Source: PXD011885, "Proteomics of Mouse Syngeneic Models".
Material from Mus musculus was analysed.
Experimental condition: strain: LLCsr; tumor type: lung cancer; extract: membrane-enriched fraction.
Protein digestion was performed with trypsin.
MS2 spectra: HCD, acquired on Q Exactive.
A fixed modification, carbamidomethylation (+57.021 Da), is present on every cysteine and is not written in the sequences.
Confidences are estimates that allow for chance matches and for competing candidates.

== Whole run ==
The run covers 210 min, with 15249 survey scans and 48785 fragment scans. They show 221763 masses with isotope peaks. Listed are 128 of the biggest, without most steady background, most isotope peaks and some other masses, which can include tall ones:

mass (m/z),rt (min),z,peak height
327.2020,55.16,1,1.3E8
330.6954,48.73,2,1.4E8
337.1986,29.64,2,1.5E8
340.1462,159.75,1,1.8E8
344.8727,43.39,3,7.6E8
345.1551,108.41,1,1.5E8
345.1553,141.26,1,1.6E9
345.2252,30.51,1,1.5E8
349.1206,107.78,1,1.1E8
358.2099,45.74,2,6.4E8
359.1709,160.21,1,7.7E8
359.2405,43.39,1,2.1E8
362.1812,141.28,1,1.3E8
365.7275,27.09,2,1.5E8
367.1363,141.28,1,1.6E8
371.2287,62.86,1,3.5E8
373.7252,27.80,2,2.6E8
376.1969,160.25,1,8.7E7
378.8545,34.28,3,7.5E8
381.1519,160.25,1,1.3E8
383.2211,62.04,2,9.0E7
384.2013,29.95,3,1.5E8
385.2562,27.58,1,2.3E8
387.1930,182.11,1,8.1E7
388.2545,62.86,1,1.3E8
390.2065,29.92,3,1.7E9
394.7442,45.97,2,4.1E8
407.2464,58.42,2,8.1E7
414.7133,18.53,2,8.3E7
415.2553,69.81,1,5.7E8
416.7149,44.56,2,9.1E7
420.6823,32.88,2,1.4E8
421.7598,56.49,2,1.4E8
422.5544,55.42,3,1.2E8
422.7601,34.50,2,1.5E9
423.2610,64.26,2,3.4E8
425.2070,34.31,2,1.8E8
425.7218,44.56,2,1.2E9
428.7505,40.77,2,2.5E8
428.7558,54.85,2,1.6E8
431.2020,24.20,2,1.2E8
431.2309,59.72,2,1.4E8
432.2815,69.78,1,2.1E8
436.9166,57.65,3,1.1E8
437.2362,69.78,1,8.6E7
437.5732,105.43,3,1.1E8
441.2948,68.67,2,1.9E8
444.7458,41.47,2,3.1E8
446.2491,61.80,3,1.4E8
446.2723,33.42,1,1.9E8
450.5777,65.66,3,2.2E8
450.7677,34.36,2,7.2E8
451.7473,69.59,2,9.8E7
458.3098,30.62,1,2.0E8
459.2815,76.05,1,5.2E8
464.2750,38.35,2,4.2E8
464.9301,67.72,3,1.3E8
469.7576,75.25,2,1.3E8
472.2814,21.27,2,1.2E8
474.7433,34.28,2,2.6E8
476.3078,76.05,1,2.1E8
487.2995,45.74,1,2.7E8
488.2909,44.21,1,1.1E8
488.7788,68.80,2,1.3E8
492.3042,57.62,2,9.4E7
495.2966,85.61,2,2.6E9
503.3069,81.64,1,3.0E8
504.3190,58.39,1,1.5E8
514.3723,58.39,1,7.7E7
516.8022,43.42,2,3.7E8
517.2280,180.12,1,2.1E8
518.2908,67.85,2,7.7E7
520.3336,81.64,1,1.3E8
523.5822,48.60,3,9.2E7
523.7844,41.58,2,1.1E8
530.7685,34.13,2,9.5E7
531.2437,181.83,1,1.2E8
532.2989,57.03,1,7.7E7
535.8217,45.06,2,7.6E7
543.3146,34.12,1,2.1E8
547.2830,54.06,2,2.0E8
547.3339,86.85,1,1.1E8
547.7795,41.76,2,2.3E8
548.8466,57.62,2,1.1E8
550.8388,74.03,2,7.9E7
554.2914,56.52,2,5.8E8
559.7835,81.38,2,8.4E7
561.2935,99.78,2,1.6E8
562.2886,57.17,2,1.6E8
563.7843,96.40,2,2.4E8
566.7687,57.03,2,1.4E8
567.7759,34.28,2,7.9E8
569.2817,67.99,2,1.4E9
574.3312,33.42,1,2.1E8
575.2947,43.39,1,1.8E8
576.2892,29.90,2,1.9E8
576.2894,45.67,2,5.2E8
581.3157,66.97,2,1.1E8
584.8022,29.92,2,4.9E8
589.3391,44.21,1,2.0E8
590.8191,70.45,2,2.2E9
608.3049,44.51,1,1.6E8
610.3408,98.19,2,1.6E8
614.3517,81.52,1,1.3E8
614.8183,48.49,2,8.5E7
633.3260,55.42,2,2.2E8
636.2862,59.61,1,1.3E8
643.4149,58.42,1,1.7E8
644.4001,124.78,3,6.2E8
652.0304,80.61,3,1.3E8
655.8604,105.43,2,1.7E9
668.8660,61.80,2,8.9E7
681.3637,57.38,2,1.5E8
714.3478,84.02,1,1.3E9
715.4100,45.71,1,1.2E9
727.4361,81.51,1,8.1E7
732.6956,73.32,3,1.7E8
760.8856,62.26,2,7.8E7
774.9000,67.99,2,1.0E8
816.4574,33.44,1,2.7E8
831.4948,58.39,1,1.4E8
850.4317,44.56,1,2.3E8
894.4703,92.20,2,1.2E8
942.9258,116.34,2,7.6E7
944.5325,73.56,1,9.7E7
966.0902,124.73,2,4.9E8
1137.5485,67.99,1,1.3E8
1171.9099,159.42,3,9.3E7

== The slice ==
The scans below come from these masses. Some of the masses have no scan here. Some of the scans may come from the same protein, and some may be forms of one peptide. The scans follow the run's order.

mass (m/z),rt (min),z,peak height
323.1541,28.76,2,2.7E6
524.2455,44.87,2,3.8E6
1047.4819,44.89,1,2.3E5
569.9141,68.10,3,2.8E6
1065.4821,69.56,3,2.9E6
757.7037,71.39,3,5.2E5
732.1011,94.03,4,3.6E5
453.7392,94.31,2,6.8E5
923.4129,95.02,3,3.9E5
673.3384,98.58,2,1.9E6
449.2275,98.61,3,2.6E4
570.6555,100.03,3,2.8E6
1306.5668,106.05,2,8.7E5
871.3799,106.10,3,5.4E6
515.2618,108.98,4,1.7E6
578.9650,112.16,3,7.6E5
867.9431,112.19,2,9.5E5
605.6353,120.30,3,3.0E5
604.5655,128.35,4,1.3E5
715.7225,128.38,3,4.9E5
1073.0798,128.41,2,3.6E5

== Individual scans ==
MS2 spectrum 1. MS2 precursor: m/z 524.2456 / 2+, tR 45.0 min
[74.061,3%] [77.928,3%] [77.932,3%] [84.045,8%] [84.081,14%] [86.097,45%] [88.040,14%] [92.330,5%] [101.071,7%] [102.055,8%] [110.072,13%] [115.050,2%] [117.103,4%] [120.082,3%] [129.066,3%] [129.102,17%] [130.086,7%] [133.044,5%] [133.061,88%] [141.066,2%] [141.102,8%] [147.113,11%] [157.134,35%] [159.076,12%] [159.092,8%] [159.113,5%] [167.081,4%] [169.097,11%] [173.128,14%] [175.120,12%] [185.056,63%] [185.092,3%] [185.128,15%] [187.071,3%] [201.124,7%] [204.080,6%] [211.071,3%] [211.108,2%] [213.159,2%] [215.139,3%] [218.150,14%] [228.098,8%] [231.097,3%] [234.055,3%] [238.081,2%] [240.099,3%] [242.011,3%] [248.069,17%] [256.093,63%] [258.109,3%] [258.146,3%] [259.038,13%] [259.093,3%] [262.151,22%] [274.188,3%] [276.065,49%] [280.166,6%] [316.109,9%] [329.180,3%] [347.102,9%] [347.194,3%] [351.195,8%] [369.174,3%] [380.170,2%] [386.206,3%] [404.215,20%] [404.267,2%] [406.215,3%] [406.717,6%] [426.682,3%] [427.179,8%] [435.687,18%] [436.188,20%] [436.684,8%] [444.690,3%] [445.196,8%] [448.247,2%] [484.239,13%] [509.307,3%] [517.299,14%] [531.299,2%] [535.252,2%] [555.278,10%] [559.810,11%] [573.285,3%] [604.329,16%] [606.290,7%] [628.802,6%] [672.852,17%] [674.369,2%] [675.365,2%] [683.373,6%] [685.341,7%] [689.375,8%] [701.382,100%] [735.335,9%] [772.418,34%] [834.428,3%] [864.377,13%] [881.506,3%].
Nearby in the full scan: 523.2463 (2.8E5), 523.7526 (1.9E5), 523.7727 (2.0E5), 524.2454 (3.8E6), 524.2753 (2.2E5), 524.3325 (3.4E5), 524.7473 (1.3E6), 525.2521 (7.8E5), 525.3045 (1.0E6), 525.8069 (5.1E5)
Labelled peaks: {"147.113": "y1", "218.150": "y2", "347.194": "y3", "404.215": "y4", "517.299": "y5", "604.329": "y6", "701.382": "y7", "351.195": "y7++", "772.418": "y8", "276.065": "b2", "347.102": "b3", "129.102": "y1-H2O", "130.086": "y1-NH3", "201.124": "y2-NH3", "329.180": "y3-H2O", "386.206": "y4-H2O", "683.373": "y7-H2O", "88.040": "a1", "248.069": "a2", "240.099": "internal-GEA-H2O", "258.109": "internal-GEA", "258.146": "internal-SLG", "484.239": "internal-PSLGE", "555.278": "internal-PSLGEA", "84.045": "E-H2O immonium", "84.081": "K-NH3 immonium", "86.097": "L/I immonium", "102.055": "E immonium", "133.044": "C(cam) immonium"}
Best candidate: DCAPSLGEAK, secure, 99%
Protein: a variant or close relative of 28S rRNA (cytosine-C(5))-methyltransferase (Nop2, Q922K7)
Probable co-eluting peptide: ALEEAMEQK, 2+, precursor 524.75. Ions: b2 185.128, y4 535.252, y5 606.290, y6 735.335, y7 864.377

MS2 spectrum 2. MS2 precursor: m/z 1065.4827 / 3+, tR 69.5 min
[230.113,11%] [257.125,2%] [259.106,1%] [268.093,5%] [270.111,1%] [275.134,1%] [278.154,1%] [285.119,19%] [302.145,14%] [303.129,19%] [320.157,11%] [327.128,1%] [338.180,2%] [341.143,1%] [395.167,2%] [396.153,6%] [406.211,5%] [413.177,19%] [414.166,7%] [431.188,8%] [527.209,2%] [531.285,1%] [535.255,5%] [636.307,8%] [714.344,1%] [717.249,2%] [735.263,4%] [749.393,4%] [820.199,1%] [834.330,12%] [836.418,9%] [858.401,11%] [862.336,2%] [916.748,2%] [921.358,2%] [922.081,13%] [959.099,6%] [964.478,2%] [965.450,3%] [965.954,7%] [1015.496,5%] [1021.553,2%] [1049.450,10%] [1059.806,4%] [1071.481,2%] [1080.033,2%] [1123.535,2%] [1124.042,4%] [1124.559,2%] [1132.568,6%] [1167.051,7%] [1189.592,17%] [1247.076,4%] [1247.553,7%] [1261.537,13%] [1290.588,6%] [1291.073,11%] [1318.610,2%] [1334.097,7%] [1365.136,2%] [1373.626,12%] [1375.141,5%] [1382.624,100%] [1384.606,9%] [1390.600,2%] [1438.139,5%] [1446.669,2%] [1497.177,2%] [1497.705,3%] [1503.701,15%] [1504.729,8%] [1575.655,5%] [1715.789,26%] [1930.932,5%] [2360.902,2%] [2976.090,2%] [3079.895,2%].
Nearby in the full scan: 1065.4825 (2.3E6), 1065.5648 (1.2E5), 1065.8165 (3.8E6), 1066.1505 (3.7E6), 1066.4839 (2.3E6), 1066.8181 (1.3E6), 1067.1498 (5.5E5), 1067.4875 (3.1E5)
Labelled peaks: {"278.154": "y2", "406.211": "y3", "535.255": "y4", "636.307": "y5", "749.393": "y6", "836.418": "y7", "964.478": "y8", "1132.568": "y10", "1189.592": "y11", "1503.701": "y15", "1715.789": "y17", "858.401": "y17++", "1930.932": "y19", "965.954": "y19++", "1015.496": "y20++", "1123.535": "y22++", "1167.051": "y23++", "1247.076": "y24++", "1290.588": "y25++", "1334.097": "y26++", "1382.624": "y27++", "1497.177": "y29++", "303.129": "b3", "431.188": "b4", "862.336": "b8", "1373.626": "y27-H2O++", "1438.139": "y28-NH3++", "285.119": "b3-H2O", "413.177": "b4-H2O", "414.166": "b4-NH3", "275.134": "a3", "1059.806": "parent-NH3+++", "230.113": "internal-TQ", "270.111": "internal-PDG", "341.143": "internal-PDGA", "527.209": "internal-PDGAGE", "1124.042": "y22++ M+1"}
Best candidate: SNTQPSSCSSEVSKPDGAGEGPAQSLTEQMK, secure, 99%
Protein: Sequestosome-1 (Sqstm1, Q64337)

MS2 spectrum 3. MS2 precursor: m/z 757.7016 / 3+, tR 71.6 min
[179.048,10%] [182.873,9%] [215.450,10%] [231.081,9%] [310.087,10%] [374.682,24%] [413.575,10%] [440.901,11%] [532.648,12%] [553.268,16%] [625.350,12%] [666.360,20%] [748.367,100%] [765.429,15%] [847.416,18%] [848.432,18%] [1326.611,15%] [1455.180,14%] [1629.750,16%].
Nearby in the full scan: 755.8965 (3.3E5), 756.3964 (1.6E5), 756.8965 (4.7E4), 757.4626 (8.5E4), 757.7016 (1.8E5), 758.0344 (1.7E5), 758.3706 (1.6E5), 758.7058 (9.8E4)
Labelled peaks: {"748.367": "y7", "374.682": "y7++", "847.416": "y8", "553.268": "b6", "666.360": "b7", "765.429": "b8"}
Best candidate: HSGSLALVSGDGDEVVPSQSSSR, uncertain, 60%
Protein: Low-density lipoprotein receptor-related protein 12 (Lrp12, Q8BUJ9), if the peptide is right

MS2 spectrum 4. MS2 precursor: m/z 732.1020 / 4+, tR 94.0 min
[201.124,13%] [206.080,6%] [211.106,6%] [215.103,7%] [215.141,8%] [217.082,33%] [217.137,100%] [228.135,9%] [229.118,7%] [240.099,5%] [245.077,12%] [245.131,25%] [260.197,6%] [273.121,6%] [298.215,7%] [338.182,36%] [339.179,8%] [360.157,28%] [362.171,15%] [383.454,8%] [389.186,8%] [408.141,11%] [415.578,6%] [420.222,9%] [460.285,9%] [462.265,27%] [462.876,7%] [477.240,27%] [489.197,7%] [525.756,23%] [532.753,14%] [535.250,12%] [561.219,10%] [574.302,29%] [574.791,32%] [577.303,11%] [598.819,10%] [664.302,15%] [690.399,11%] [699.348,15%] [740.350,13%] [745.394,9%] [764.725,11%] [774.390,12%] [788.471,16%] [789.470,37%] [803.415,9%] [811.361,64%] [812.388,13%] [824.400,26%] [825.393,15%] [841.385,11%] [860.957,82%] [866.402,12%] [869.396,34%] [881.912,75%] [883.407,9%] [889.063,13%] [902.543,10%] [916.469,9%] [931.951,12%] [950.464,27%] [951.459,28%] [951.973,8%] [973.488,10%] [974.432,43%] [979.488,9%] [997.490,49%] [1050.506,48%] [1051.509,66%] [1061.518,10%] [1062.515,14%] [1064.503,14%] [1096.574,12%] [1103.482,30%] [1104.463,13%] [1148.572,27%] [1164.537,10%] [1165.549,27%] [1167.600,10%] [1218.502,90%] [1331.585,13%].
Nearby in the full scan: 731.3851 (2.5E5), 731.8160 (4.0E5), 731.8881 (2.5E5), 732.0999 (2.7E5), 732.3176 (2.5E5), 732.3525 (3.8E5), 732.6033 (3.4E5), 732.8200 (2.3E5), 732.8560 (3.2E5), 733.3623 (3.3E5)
Labelled peaks: {"462.265": "y4", "577.303": "y5", "740.350": "y6", "869.396": "y7", "997.490": "y8", "1096.574": "y9", "1167.600": "y10", "699.348": "y12++", "824.400": "y14++", "881.912": "y15++", "950.464": "b8", "1064.503": "b9", "532.753": "b9++", "362.171": "y6-NH3++", "979.488": "y8-H2O", "338.182": "b6-H2O++", "408.141": "internal-EYD", "951.459": "b8 M+1"}
Best candidate: LLEAHEEQNVDSYTEAVKEYDSISR, secure, 99%
Protein: Alpha-soluble NSF attachment protein (Napa, Q9DB05)

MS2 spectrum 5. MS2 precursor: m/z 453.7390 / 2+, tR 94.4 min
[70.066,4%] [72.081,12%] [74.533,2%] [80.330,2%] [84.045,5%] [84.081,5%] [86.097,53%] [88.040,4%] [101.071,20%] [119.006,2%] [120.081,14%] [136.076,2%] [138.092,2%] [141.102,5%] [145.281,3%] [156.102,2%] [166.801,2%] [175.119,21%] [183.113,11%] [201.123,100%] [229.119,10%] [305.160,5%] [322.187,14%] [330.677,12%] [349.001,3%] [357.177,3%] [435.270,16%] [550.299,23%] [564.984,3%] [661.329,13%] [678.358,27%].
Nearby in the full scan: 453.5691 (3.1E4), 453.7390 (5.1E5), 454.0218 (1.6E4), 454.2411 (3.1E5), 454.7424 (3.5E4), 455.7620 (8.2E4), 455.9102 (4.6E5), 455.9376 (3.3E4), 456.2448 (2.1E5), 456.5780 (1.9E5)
Labelled peaks: {"175.119": "y1", "322.187": "y2", "435.270": "y3", "550.299": "y4", "678.358": "y5", "229.119": "b2", "357.177": "b3", "305.160": "y2-NH3", "661.329": "y5-NH3", "330.677": "y5-H2O++", "88.040": "a1", "201.123": "a2", "84.045": "Q-NH3 immonium", "86.097": "L/I immonium", "101.071": "Q immonium", "120.081": "F immonium"}
Best candidate: DLQDLFR, favoured, 70% or DLQDIFR, outside chance, 30%
Protein: Carnitine O-palmitoyltransferase 1, muscle isoform (Cpt1b, Q924X2) (or a close relative)

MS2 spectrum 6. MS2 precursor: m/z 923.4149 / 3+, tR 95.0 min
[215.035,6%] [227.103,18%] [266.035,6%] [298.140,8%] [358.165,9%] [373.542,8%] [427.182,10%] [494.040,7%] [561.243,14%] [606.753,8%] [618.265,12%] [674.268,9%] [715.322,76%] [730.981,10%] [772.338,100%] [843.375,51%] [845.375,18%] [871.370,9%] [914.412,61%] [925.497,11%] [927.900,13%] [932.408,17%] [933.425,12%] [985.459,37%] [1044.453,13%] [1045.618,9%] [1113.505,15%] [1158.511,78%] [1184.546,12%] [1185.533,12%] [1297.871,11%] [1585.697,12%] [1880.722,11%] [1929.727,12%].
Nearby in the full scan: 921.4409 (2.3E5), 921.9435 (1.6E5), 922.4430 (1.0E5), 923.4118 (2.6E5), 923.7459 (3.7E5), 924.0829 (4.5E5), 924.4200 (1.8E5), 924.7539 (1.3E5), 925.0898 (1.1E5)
Labelled peaks: {"561.243": "y4", "618.265": "y5", "715.322": "y6", "358.165": "y6++", "772.338": "y7", "843.375": "y8", "914.412": "y9", "985.459": "y10", "1113.505": "y11", "1184.546": "y12", "845.375": "b6", "932.408": "b7", "1158.511": "b9", "927.900": "b16++", "227.103": "internal-PE", "298.140": "internal-PEA", "427.182": "internal-EPEA"}
Best candidate: RFSFCFSPEPEAEAQAAAGPGPCER, secure, 99%
Protein: Sequestosome-1 (Sqstm1, Q64337)

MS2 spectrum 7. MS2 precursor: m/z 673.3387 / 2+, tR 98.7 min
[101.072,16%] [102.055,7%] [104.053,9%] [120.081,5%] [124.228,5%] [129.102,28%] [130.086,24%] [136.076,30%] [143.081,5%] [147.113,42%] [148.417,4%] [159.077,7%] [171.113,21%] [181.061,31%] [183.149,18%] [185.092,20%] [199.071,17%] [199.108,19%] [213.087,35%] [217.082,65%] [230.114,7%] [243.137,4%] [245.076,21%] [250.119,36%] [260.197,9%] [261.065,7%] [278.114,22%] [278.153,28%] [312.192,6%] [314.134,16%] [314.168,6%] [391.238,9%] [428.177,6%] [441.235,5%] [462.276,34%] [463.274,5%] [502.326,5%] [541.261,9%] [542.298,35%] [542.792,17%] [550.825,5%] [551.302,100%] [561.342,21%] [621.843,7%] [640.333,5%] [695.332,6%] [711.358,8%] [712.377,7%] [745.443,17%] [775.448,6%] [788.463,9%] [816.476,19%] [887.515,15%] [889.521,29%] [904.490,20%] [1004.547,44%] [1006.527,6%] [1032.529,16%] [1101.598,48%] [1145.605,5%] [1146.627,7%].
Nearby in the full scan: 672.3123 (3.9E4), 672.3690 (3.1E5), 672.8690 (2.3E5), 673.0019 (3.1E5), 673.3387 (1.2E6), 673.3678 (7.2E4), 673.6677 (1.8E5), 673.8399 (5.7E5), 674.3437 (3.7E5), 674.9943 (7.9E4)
Labelled peaks: {"147.113": "y1", "278.153": "y2", "391.238": "y3", "462.276": "y4", "561.342": "y5", "788.463": "y7", "889.521": "y8", "1004.547": "y9", "1101.598": "y10", "551.302": "y10++", "245.076": "b2", "129.102": "y1-H2O", "130.086": "y1-NH3", "542.298": "y10-H2O++", "542.792": "y10-NH3++", "217.082": "a2", "314.134": "a3", "171.113": "internal-VA", "185.092": "internal-PD-CO", "213.087": "internal-PD", "428.177": "internal-PDTN", "541.261": "internal-PDTNL", "640.333": "internal-PDTNLV", "102.055": "E immonium", "104.053": "M immonium"}
Best candidate: DEPDTNLVALMK, secure, 99%
Protein: Activator of 90 kDa heat shock protein ATPase homolog 1 (Ahsa1, Q8BK64)

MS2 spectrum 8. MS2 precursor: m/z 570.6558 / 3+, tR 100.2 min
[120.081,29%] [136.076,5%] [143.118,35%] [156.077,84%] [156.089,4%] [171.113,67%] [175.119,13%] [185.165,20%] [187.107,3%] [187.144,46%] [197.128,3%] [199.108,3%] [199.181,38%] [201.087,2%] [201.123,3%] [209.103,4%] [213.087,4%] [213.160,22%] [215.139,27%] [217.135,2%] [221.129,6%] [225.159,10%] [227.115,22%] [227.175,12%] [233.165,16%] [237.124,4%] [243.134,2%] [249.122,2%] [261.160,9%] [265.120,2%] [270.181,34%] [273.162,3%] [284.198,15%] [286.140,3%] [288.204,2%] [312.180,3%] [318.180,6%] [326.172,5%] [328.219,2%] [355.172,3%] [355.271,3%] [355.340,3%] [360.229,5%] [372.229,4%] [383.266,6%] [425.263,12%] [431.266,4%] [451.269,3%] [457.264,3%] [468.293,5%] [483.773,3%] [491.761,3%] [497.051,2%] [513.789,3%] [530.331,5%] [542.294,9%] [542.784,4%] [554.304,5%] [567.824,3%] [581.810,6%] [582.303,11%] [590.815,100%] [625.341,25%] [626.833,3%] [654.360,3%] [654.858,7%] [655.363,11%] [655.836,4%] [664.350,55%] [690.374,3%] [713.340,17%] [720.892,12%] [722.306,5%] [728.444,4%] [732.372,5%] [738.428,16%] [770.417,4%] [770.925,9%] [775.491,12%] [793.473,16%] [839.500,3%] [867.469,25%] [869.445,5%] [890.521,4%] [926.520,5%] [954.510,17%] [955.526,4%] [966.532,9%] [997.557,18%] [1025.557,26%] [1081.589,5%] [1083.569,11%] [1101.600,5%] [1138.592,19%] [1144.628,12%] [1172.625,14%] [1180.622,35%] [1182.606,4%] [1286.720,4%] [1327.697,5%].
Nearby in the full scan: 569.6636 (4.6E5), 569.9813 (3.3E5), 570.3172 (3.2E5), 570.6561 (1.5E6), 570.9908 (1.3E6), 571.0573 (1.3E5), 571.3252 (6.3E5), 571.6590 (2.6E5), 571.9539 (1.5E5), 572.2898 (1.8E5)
Labelled peaks: {"156.077": "y1", "227.115": "y2", "355.172": "y3", "713.340": "y7", "869.445": "y8", "491.761": "y9++", "1083.569": "y10", "542.294": "y10++", "1180.622": "y11", "590.815": "y11++", "1327.697": "y12", "664.350": "y12++", "720.892": "y13++", "770.417": "y14++", "171.113": "b2", "270.181": "b3", "383.266": "b4", "530.331": "b5", "728.444": "b7", "209.103": "y2-H2O", "581.810": "y11-H2O++", "582.303": "y11-NH3++", "655.836": "y12-NH3++", "143.118": "a2", "355.271": "a4", "185.165": "internal-VL-CO", "187.144": "internal-TL-CO", "197.128": "internal-TL-H2O", "199.108": "internal-PT", "213.160": "internal-VL", "215.139": "internal-TL", "233.165": "internal-LF-CO", "261.160": "internal-LF", "284.198": "internal-AVL", "360.229": "internal-VLF", "431.266": "internal-AVLF", "468.293": "internal-PTLR", "120.081": "F immonium"}
Best candidate: VAVLFPTLRPGGFQAH, secure, 99%
Protein: Sequestosome-1 (Sqstm1, Q64337)

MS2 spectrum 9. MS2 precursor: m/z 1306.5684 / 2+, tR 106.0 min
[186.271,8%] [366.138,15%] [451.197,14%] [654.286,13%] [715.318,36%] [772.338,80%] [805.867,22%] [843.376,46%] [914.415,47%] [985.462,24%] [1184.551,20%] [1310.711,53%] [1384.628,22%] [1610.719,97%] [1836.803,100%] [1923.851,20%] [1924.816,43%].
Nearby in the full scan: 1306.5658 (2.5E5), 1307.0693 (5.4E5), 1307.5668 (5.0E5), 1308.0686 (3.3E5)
Relative to scan 6, the neutral mass is about 156.10 Da lighter. Shared peaks include scan 6's y6, y7, y8, y9, y10 and y12.
Labelled peaks: {"715.318": "y6", "772.338": "y7", "843.376": "y8", "914.415": "y9", "985.462": "y10", "1184.551": "y12", "1384.628": "y14", "1610.719": "y16", "805.867": "y16++", "1836.803": "y18", "1923.851": "y19"}
Best candidate: FSFCFSPEPEAEAQAAAGPGPCER, probable, 90%
Protein: Sequestosome-1 (Sqstm1, Q64337)

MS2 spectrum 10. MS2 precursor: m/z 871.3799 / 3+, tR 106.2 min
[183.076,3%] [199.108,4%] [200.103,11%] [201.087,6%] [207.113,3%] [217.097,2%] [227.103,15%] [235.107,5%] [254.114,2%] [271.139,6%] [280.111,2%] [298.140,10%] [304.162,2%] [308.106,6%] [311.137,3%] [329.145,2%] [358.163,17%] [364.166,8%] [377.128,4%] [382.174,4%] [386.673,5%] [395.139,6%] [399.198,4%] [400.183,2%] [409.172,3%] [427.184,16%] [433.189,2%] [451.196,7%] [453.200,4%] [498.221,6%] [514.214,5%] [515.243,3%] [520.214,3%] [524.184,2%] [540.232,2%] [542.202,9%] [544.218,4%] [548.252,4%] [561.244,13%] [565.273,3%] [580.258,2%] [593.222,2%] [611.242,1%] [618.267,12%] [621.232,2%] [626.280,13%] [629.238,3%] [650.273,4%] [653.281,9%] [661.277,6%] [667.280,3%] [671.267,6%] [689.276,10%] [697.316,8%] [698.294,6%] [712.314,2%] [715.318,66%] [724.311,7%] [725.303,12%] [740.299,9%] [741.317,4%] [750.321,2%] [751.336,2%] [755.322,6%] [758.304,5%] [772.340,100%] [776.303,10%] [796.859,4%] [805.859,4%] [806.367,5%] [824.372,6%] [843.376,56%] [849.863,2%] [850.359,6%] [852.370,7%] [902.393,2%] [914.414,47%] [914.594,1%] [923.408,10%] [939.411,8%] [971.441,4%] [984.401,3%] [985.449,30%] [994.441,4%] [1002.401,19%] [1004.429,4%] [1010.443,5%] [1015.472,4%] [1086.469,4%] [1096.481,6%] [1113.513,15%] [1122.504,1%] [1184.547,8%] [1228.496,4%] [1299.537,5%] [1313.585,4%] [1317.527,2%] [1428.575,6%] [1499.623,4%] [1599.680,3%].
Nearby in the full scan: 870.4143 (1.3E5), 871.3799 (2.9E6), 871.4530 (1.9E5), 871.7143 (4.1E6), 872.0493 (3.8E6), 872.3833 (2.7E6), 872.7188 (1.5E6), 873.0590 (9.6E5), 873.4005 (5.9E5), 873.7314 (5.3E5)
Same neutral mass as scan 9, at another charge and at about the same time. Shared peaks include scan 9's y6, y7, y8, y9, y10, y12 and y16++.
Labelled peaks: {"304.162": "y2", "561.244": "y4", "618.267": "y5", "715.318": "y6", "358.163": "y6++", "772.340": "y7", "386.673": "y7++", "843.376": "y8", "914.414": "y9", "985.449": "y10", "1113.513": "y11", "1184.547": "y12", "1313.585": "y13", "805.859": "y16++", "235.107": "b2", "382.174": "b3", "542.202": "b4", "689.276": "b5", "776.303": "b6", "1002.401": "b8", "1228.496": "b10", "1299.537": "b11", "1428.575": "b12", "1499.623": "b13", "544.218": "y4-NH3", "698.294": "y6-NH3", "1096.481": "y11-NH3", "548.252": "y11-H2O++", "796.859": "y16-H2O++", "217.097": "b2-H2O", "364.166": "b3-H2O", "671.267": "b5-H2O", "207.113": "a2", "514.214": "a4", "661.277": "a5", "183.076": "internal-EA-H2O", "199.108": "internal-PE-CO", "200.103": "internal-AQ", "201.087": "internal-EA", "227.103": "internal-PE", "271.139": "internal-AQA", "280.111": "internal-FC-CO", "298.140": "internal-PEA", "308.106": "internal-FC", "311.137": "internal-EAQ-H2O", "329.145": "internal-EAQ", "377.128": "internal-SFC-H2O", "395.139": "internal-SFC", "400.183": "internal-AEAQ", "427.184": "internal-EPEA", "453.200": "internal-PEPE", "498.221": "internal-PEAEA", "626.280": "internal-PEAEAQ", "653.281": "internal-PEPEAE", "806.367": "y16++ M+1"}
Best candidate: FSFCFSPEPEAEAQAAAGPGPCER, secure, 99%
Protein: Sequestosome-1 (Sqstm1, Q64337)

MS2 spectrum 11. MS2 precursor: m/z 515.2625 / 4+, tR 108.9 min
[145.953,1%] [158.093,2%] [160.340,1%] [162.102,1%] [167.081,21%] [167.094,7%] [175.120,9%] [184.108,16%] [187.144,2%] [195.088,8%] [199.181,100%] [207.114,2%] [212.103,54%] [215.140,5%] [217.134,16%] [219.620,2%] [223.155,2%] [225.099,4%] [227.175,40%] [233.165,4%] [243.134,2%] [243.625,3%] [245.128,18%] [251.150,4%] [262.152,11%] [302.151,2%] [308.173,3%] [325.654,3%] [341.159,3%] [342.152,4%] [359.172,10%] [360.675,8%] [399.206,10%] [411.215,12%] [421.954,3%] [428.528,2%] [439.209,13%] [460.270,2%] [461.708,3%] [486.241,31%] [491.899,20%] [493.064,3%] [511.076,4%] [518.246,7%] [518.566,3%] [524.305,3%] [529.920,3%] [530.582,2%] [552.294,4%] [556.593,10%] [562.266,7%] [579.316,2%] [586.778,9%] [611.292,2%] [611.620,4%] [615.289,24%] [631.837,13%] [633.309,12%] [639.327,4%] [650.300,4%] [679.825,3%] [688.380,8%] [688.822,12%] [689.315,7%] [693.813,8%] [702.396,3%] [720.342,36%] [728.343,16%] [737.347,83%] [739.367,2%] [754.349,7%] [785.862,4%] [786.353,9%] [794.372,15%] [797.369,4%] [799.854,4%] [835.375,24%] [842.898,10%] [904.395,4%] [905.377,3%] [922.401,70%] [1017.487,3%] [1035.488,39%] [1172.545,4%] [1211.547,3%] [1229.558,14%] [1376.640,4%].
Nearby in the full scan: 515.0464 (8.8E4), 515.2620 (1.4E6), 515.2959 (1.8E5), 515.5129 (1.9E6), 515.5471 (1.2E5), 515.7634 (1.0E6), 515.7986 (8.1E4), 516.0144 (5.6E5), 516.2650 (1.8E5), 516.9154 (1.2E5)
Labelled peaks: {"175.120": "y1", "262.152": "y2", "399.206": "y3", "486.241": "y4", "243.625": "y4++", "633.309": "y5", "720.342": "y6", "360.675": "y6++", "835.375": "y7", "922.401": "y8", "461.708": "y8++", "1035.488": "y9", "518.246": "y9++", "1172.545": "y10", "586.778": "y10++", "1229.558": "y11", "615.289": "y11++", "1376.640": "y12", "688.822": "y12++", "737.347": "y13++", "491.899": "y13+++", "794.372": "y14++", "529.920": "y14+++", "842.898": "y15++", "562.266": "y15+++", "421.954": "y15++++", "611.292": "y16+++", "227.175": "b2", "158.093": "y1-NH3", "245.128": "y2-NH3", "904.395": "y8-H2O", "905.377": "y8-NH3", "1017.487": "y9-H2O", "1211.547": "y11-H2O", "679.825": "y12-H2O++", "728.343": "y13-H2O++", "785.862": "y14-NH3++", "199.181": "a2", "167.094": "internal-GH-CO", "184.108": "internal-PN-CO", "195.088": "internal-GH", "212.103": "internal-PN", "223.155": "internal-HL-CO", "225.099": "internal-SH", "251.150": "internal-HL", "302.151": "internal-PFG", "308.173": "internal-GHL", "359.172": "internal-FPN", "439.209": "internal-PFGH", "552.294": "internal-PFGHL", "639.327": "internal-PFGHLS"}
Best candidate: LIFPNPFGHLSDSFSHSR, secure, 99%
Protein: Sequestosome-1 (Sqstm1, Q64337)

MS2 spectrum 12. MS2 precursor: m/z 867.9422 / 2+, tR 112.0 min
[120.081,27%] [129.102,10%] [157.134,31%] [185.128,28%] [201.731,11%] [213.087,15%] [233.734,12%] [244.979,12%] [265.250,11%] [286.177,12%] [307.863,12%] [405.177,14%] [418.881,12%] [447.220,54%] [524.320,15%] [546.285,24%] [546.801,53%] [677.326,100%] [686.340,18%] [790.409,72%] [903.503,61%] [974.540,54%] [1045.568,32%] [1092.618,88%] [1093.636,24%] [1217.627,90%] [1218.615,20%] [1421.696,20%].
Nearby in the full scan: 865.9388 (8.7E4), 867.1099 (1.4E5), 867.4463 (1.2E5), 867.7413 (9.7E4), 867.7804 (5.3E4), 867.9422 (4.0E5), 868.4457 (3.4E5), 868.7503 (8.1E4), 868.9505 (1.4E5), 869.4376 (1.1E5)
Labelled peaks: {"447.220": "y4", "546.285": "y5", "677.326": "y6", "790.409": "y7", "903.503": "y8", "974.540": "y9", "1045.568": "y10", "1217.627": "y12", "1421.696": "y14", "185.128": "b2", "129.102": "y1-H2O", "157.134": "a2", "286.177": "a3", "405.177": "internal-AEGF", "120.081": "F immonium"}
Best candidate: IAEGFGDAALIMVDNAK, secure, 99%
Protein: ER membrane protein complex subunit 8 (Emc8, O70378)

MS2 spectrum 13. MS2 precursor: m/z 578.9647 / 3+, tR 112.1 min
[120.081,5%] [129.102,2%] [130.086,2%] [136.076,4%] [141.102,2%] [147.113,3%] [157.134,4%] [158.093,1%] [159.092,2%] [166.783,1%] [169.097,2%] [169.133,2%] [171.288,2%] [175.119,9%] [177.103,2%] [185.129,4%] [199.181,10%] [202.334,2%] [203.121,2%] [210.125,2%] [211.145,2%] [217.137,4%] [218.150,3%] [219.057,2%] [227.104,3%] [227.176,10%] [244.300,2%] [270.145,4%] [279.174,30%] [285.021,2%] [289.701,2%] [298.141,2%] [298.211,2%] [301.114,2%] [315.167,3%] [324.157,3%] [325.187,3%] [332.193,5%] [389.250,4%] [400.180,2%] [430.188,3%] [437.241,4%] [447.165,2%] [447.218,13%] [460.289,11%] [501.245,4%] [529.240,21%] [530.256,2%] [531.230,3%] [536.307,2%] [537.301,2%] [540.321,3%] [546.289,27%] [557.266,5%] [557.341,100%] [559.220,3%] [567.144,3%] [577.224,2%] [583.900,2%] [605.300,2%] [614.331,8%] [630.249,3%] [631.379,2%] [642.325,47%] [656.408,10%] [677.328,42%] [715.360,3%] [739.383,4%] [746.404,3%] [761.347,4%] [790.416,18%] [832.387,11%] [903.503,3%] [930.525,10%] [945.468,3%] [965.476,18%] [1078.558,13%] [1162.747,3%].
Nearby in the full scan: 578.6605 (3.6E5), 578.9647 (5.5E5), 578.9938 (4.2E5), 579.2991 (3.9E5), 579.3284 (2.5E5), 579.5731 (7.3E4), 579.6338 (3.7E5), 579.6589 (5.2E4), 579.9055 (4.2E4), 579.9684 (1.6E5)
Same neutral mass as scan 12, in a different charge state and at about the same time. Shared peaks include scan 12's b2, y4, y5, y6, y7 and y8.
Labelled peaks: {"147.113": "y1", "218.150": "y2", "332.193": "y3", "447.218": "y4", "546.289": "y5", "677.328": "y6", "790.416": "y7", "903.503": "y8", "185.129": "b2", "761.347": "b8", "832.387": "b9", "945.468": "b10", "129.102": "y1-H2O", "130.086": "y1-NH3", "315.167": "y3-NH3", "430.188": "y4-NH3", "557.266": "b6-H2O", "157.134": "a2", "298.211": "internal-ALI", "301.114": "internal-DNA", "400.180": "internal-VDNA", "120.081": "F immonium"}
Best candidate: IAEGFGDAALIMVDNAK, secure, 99%
Protein: ER membrane protein complex subunit 8 (Emc8, O70378)
Probable co-eluting peptide: DYLHLPPEIVPATLR, 3+, precursor 578.66. Ions: y1 175.119, y3 389.250, y4 460.289, b4 529.240, y5 557.341, b5 642.325, y6 656.408, b6 739.383, b8 965.476, b9 1078.558

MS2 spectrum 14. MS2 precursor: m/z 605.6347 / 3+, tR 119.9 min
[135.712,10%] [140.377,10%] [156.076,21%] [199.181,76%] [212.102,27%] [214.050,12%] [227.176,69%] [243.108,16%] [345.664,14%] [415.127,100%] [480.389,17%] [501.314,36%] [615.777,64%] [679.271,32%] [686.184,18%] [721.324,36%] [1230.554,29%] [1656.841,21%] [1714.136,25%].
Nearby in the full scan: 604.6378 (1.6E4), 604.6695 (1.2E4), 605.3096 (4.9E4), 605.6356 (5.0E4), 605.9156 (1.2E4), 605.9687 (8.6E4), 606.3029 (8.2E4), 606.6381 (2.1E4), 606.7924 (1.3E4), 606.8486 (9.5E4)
Compared with scan 11, this peptide measures about 243.14 Da lighter. Recurring here: that scan's b2. Moved by the same mass, divided by the ion's charge: scan 11's y4 to 243.108 (y2 here), y8 to 679.271 (y6 here), y13++ to 615.777 (y11++ here), y15++ to 721.324 (y13++ here).
Labelled peaks: {"156.076": "y1", "243.108": "y2", "679.271": "y6", "1230.554": "y11", "615.777": "y11++", "721.324": "y13++", "227.176": "b2", "199.181": "a2", "212.102": "internal-PN"}
Best candidate: LIFPNPFGHLSDSFSH, probable, 90%
Protein: Sequestosome-1 (Sqstm1, Q64337)

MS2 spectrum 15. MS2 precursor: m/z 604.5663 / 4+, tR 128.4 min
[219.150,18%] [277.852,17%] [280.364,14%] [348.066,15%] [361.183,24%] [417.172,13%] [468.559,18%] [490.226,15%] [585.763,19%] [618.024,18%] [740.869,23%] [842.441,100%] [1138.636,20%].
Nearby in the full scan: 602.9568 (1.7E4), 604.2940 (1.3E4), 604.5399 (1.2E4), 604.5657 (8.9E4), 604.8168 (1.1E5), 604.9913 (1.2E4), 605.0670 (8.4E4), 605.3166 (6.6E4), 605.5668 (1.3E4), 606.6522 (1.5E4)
Labelled peaks: {"361.183": "y3", "490.226": "y4", "842.441": "y8", "740.869": "y14-NH3++", "219.150": "a2"}
Best candidate: VFTTQELVQAFTHAPAALEADR, uncertain, 60%
Protein: Activator of 90 kDa heat shock protein ATPase homolog 1 (Ahsa1, Q8BK64), if the peptide is right

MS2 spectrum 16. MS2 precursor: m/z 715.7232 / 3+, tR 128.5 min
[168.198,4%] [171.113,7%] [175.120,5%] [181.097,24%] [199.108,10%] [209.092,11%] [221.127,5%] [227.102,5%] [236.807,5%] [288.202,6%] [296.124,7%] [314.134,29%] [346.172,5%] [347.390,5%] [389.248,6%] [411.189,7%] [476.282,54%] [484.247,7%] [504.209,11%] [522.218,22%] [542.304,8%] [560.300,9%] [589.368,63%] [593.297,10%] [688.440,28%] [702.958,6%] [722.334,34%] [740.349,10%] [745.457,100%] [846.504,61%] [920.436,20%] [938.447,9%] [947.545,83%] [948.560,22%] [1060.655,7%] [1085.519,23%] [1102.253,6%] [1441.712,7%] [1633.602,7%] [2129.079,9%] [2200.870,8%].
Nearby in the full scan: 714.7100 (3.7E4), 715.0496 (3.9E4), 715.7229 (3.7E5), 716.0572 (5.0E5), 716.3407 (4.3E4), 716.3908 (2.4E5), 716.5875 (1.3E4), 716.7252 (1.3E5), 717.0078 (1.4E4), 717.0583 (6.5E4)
Labelled peaks: {"175.120": "y1", "288.202": "y2", "389.248": "y3", "476.282": "y4", "589.368": "y5", "688.440": "y6", "745.457": "y7", "846.504": "y8", "947.545": "y9", "1060.655": "y10", "227.102": "b2", "740.349": "b7", "938.447": "b9", "1085.519": "b10", "209.092": "b2-H2O", "522.218": "b5-H2O", "722.334": "b7-H2O", "920.436": "b9-H2O", "199.108": "a2", "296.124": "internal-PTD-H2O", "314.134": "internal-PTD", "411.189": "internal-PPTD"}
Best candidate: EPPTDVTPTFLTTGVLSTLR, secure, 99%
Protein: GMP synthase [glutamine-hydrolyzing] (Gmps, Q3THK7)

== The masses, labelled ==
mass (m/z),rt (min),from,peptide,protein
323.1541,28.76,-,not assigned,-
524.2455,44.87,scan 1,DCAPSLGEAK,a variant or close relative of Nop2
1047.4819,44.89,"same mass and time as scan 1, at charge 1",DCAPSLGEAK,a variant or close relative of Nop2
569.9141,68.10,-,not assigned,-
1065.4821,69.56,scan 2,SNTQPSSCSSEVSKPDGAGEGPAQSLTEQMK,Sqstm1
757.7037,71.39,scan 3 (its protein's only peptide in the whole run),HSGSLALVSGDGDEVVPSQSSSR (uncertain),"Lrp12, if the peptide is right (rests on one peptide)"
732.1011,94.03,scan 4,LLEAHEEQNVDSYTEAVKEYDSISR,Napa
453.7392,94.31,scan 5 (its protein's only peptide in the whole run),DLQDLFR (I or L uncertain),Cpt1b (or a close relative) (rests on one peptide)
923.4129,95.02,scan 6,RFSFCFSPEPEAEAQAAAGPGPCER,Sqstm1
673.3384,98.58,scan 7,DEPDTNLVALMK,Ahsa1
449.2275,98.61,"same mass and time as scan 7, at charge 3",DEPDTNLVALMK,Ahsa1
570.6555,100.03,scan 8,VAVLFPTLRPGGFQAH,Sqstm1
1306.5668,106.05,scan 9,FSFCFSPEPEAEAQAAAGPGPCER,Sqstm1
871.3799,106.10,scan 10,FSFCFSPEPEAEAQAAAGPGPCER,Sqstm1
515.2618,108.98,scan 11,LIFPNPFGHLSDSFSHSR,Sqstm1
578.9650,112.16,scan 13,IAEGFGDAALIMVDNAK,Emc8
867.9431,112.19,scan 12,IAEGFGDAALIMVDNAK,Emc8
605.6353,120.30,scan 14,LIFPNPFGHLSDSFSH,Sqstm1
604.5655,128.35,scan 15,VFTTQELVQAFTHAPAALEADR (uncertain),"Ahsa1, if the peptide is right"
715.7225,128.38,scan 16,EPPTDVTPTFLTTGVLSTLR,Gmps
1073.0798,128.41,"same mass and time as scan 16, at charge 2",EPPTDVTPTFLTTGVLSTLR,Gmps

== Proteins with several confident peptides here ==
- Scans 2, 6, 8, 9, 10, 11 and 14: 6 peptides of Sequestosome-1 (Sqstm1, Q64337). These scans cover residues 22-46, 51-66, 166-183 and 284-314 of its 442 residues.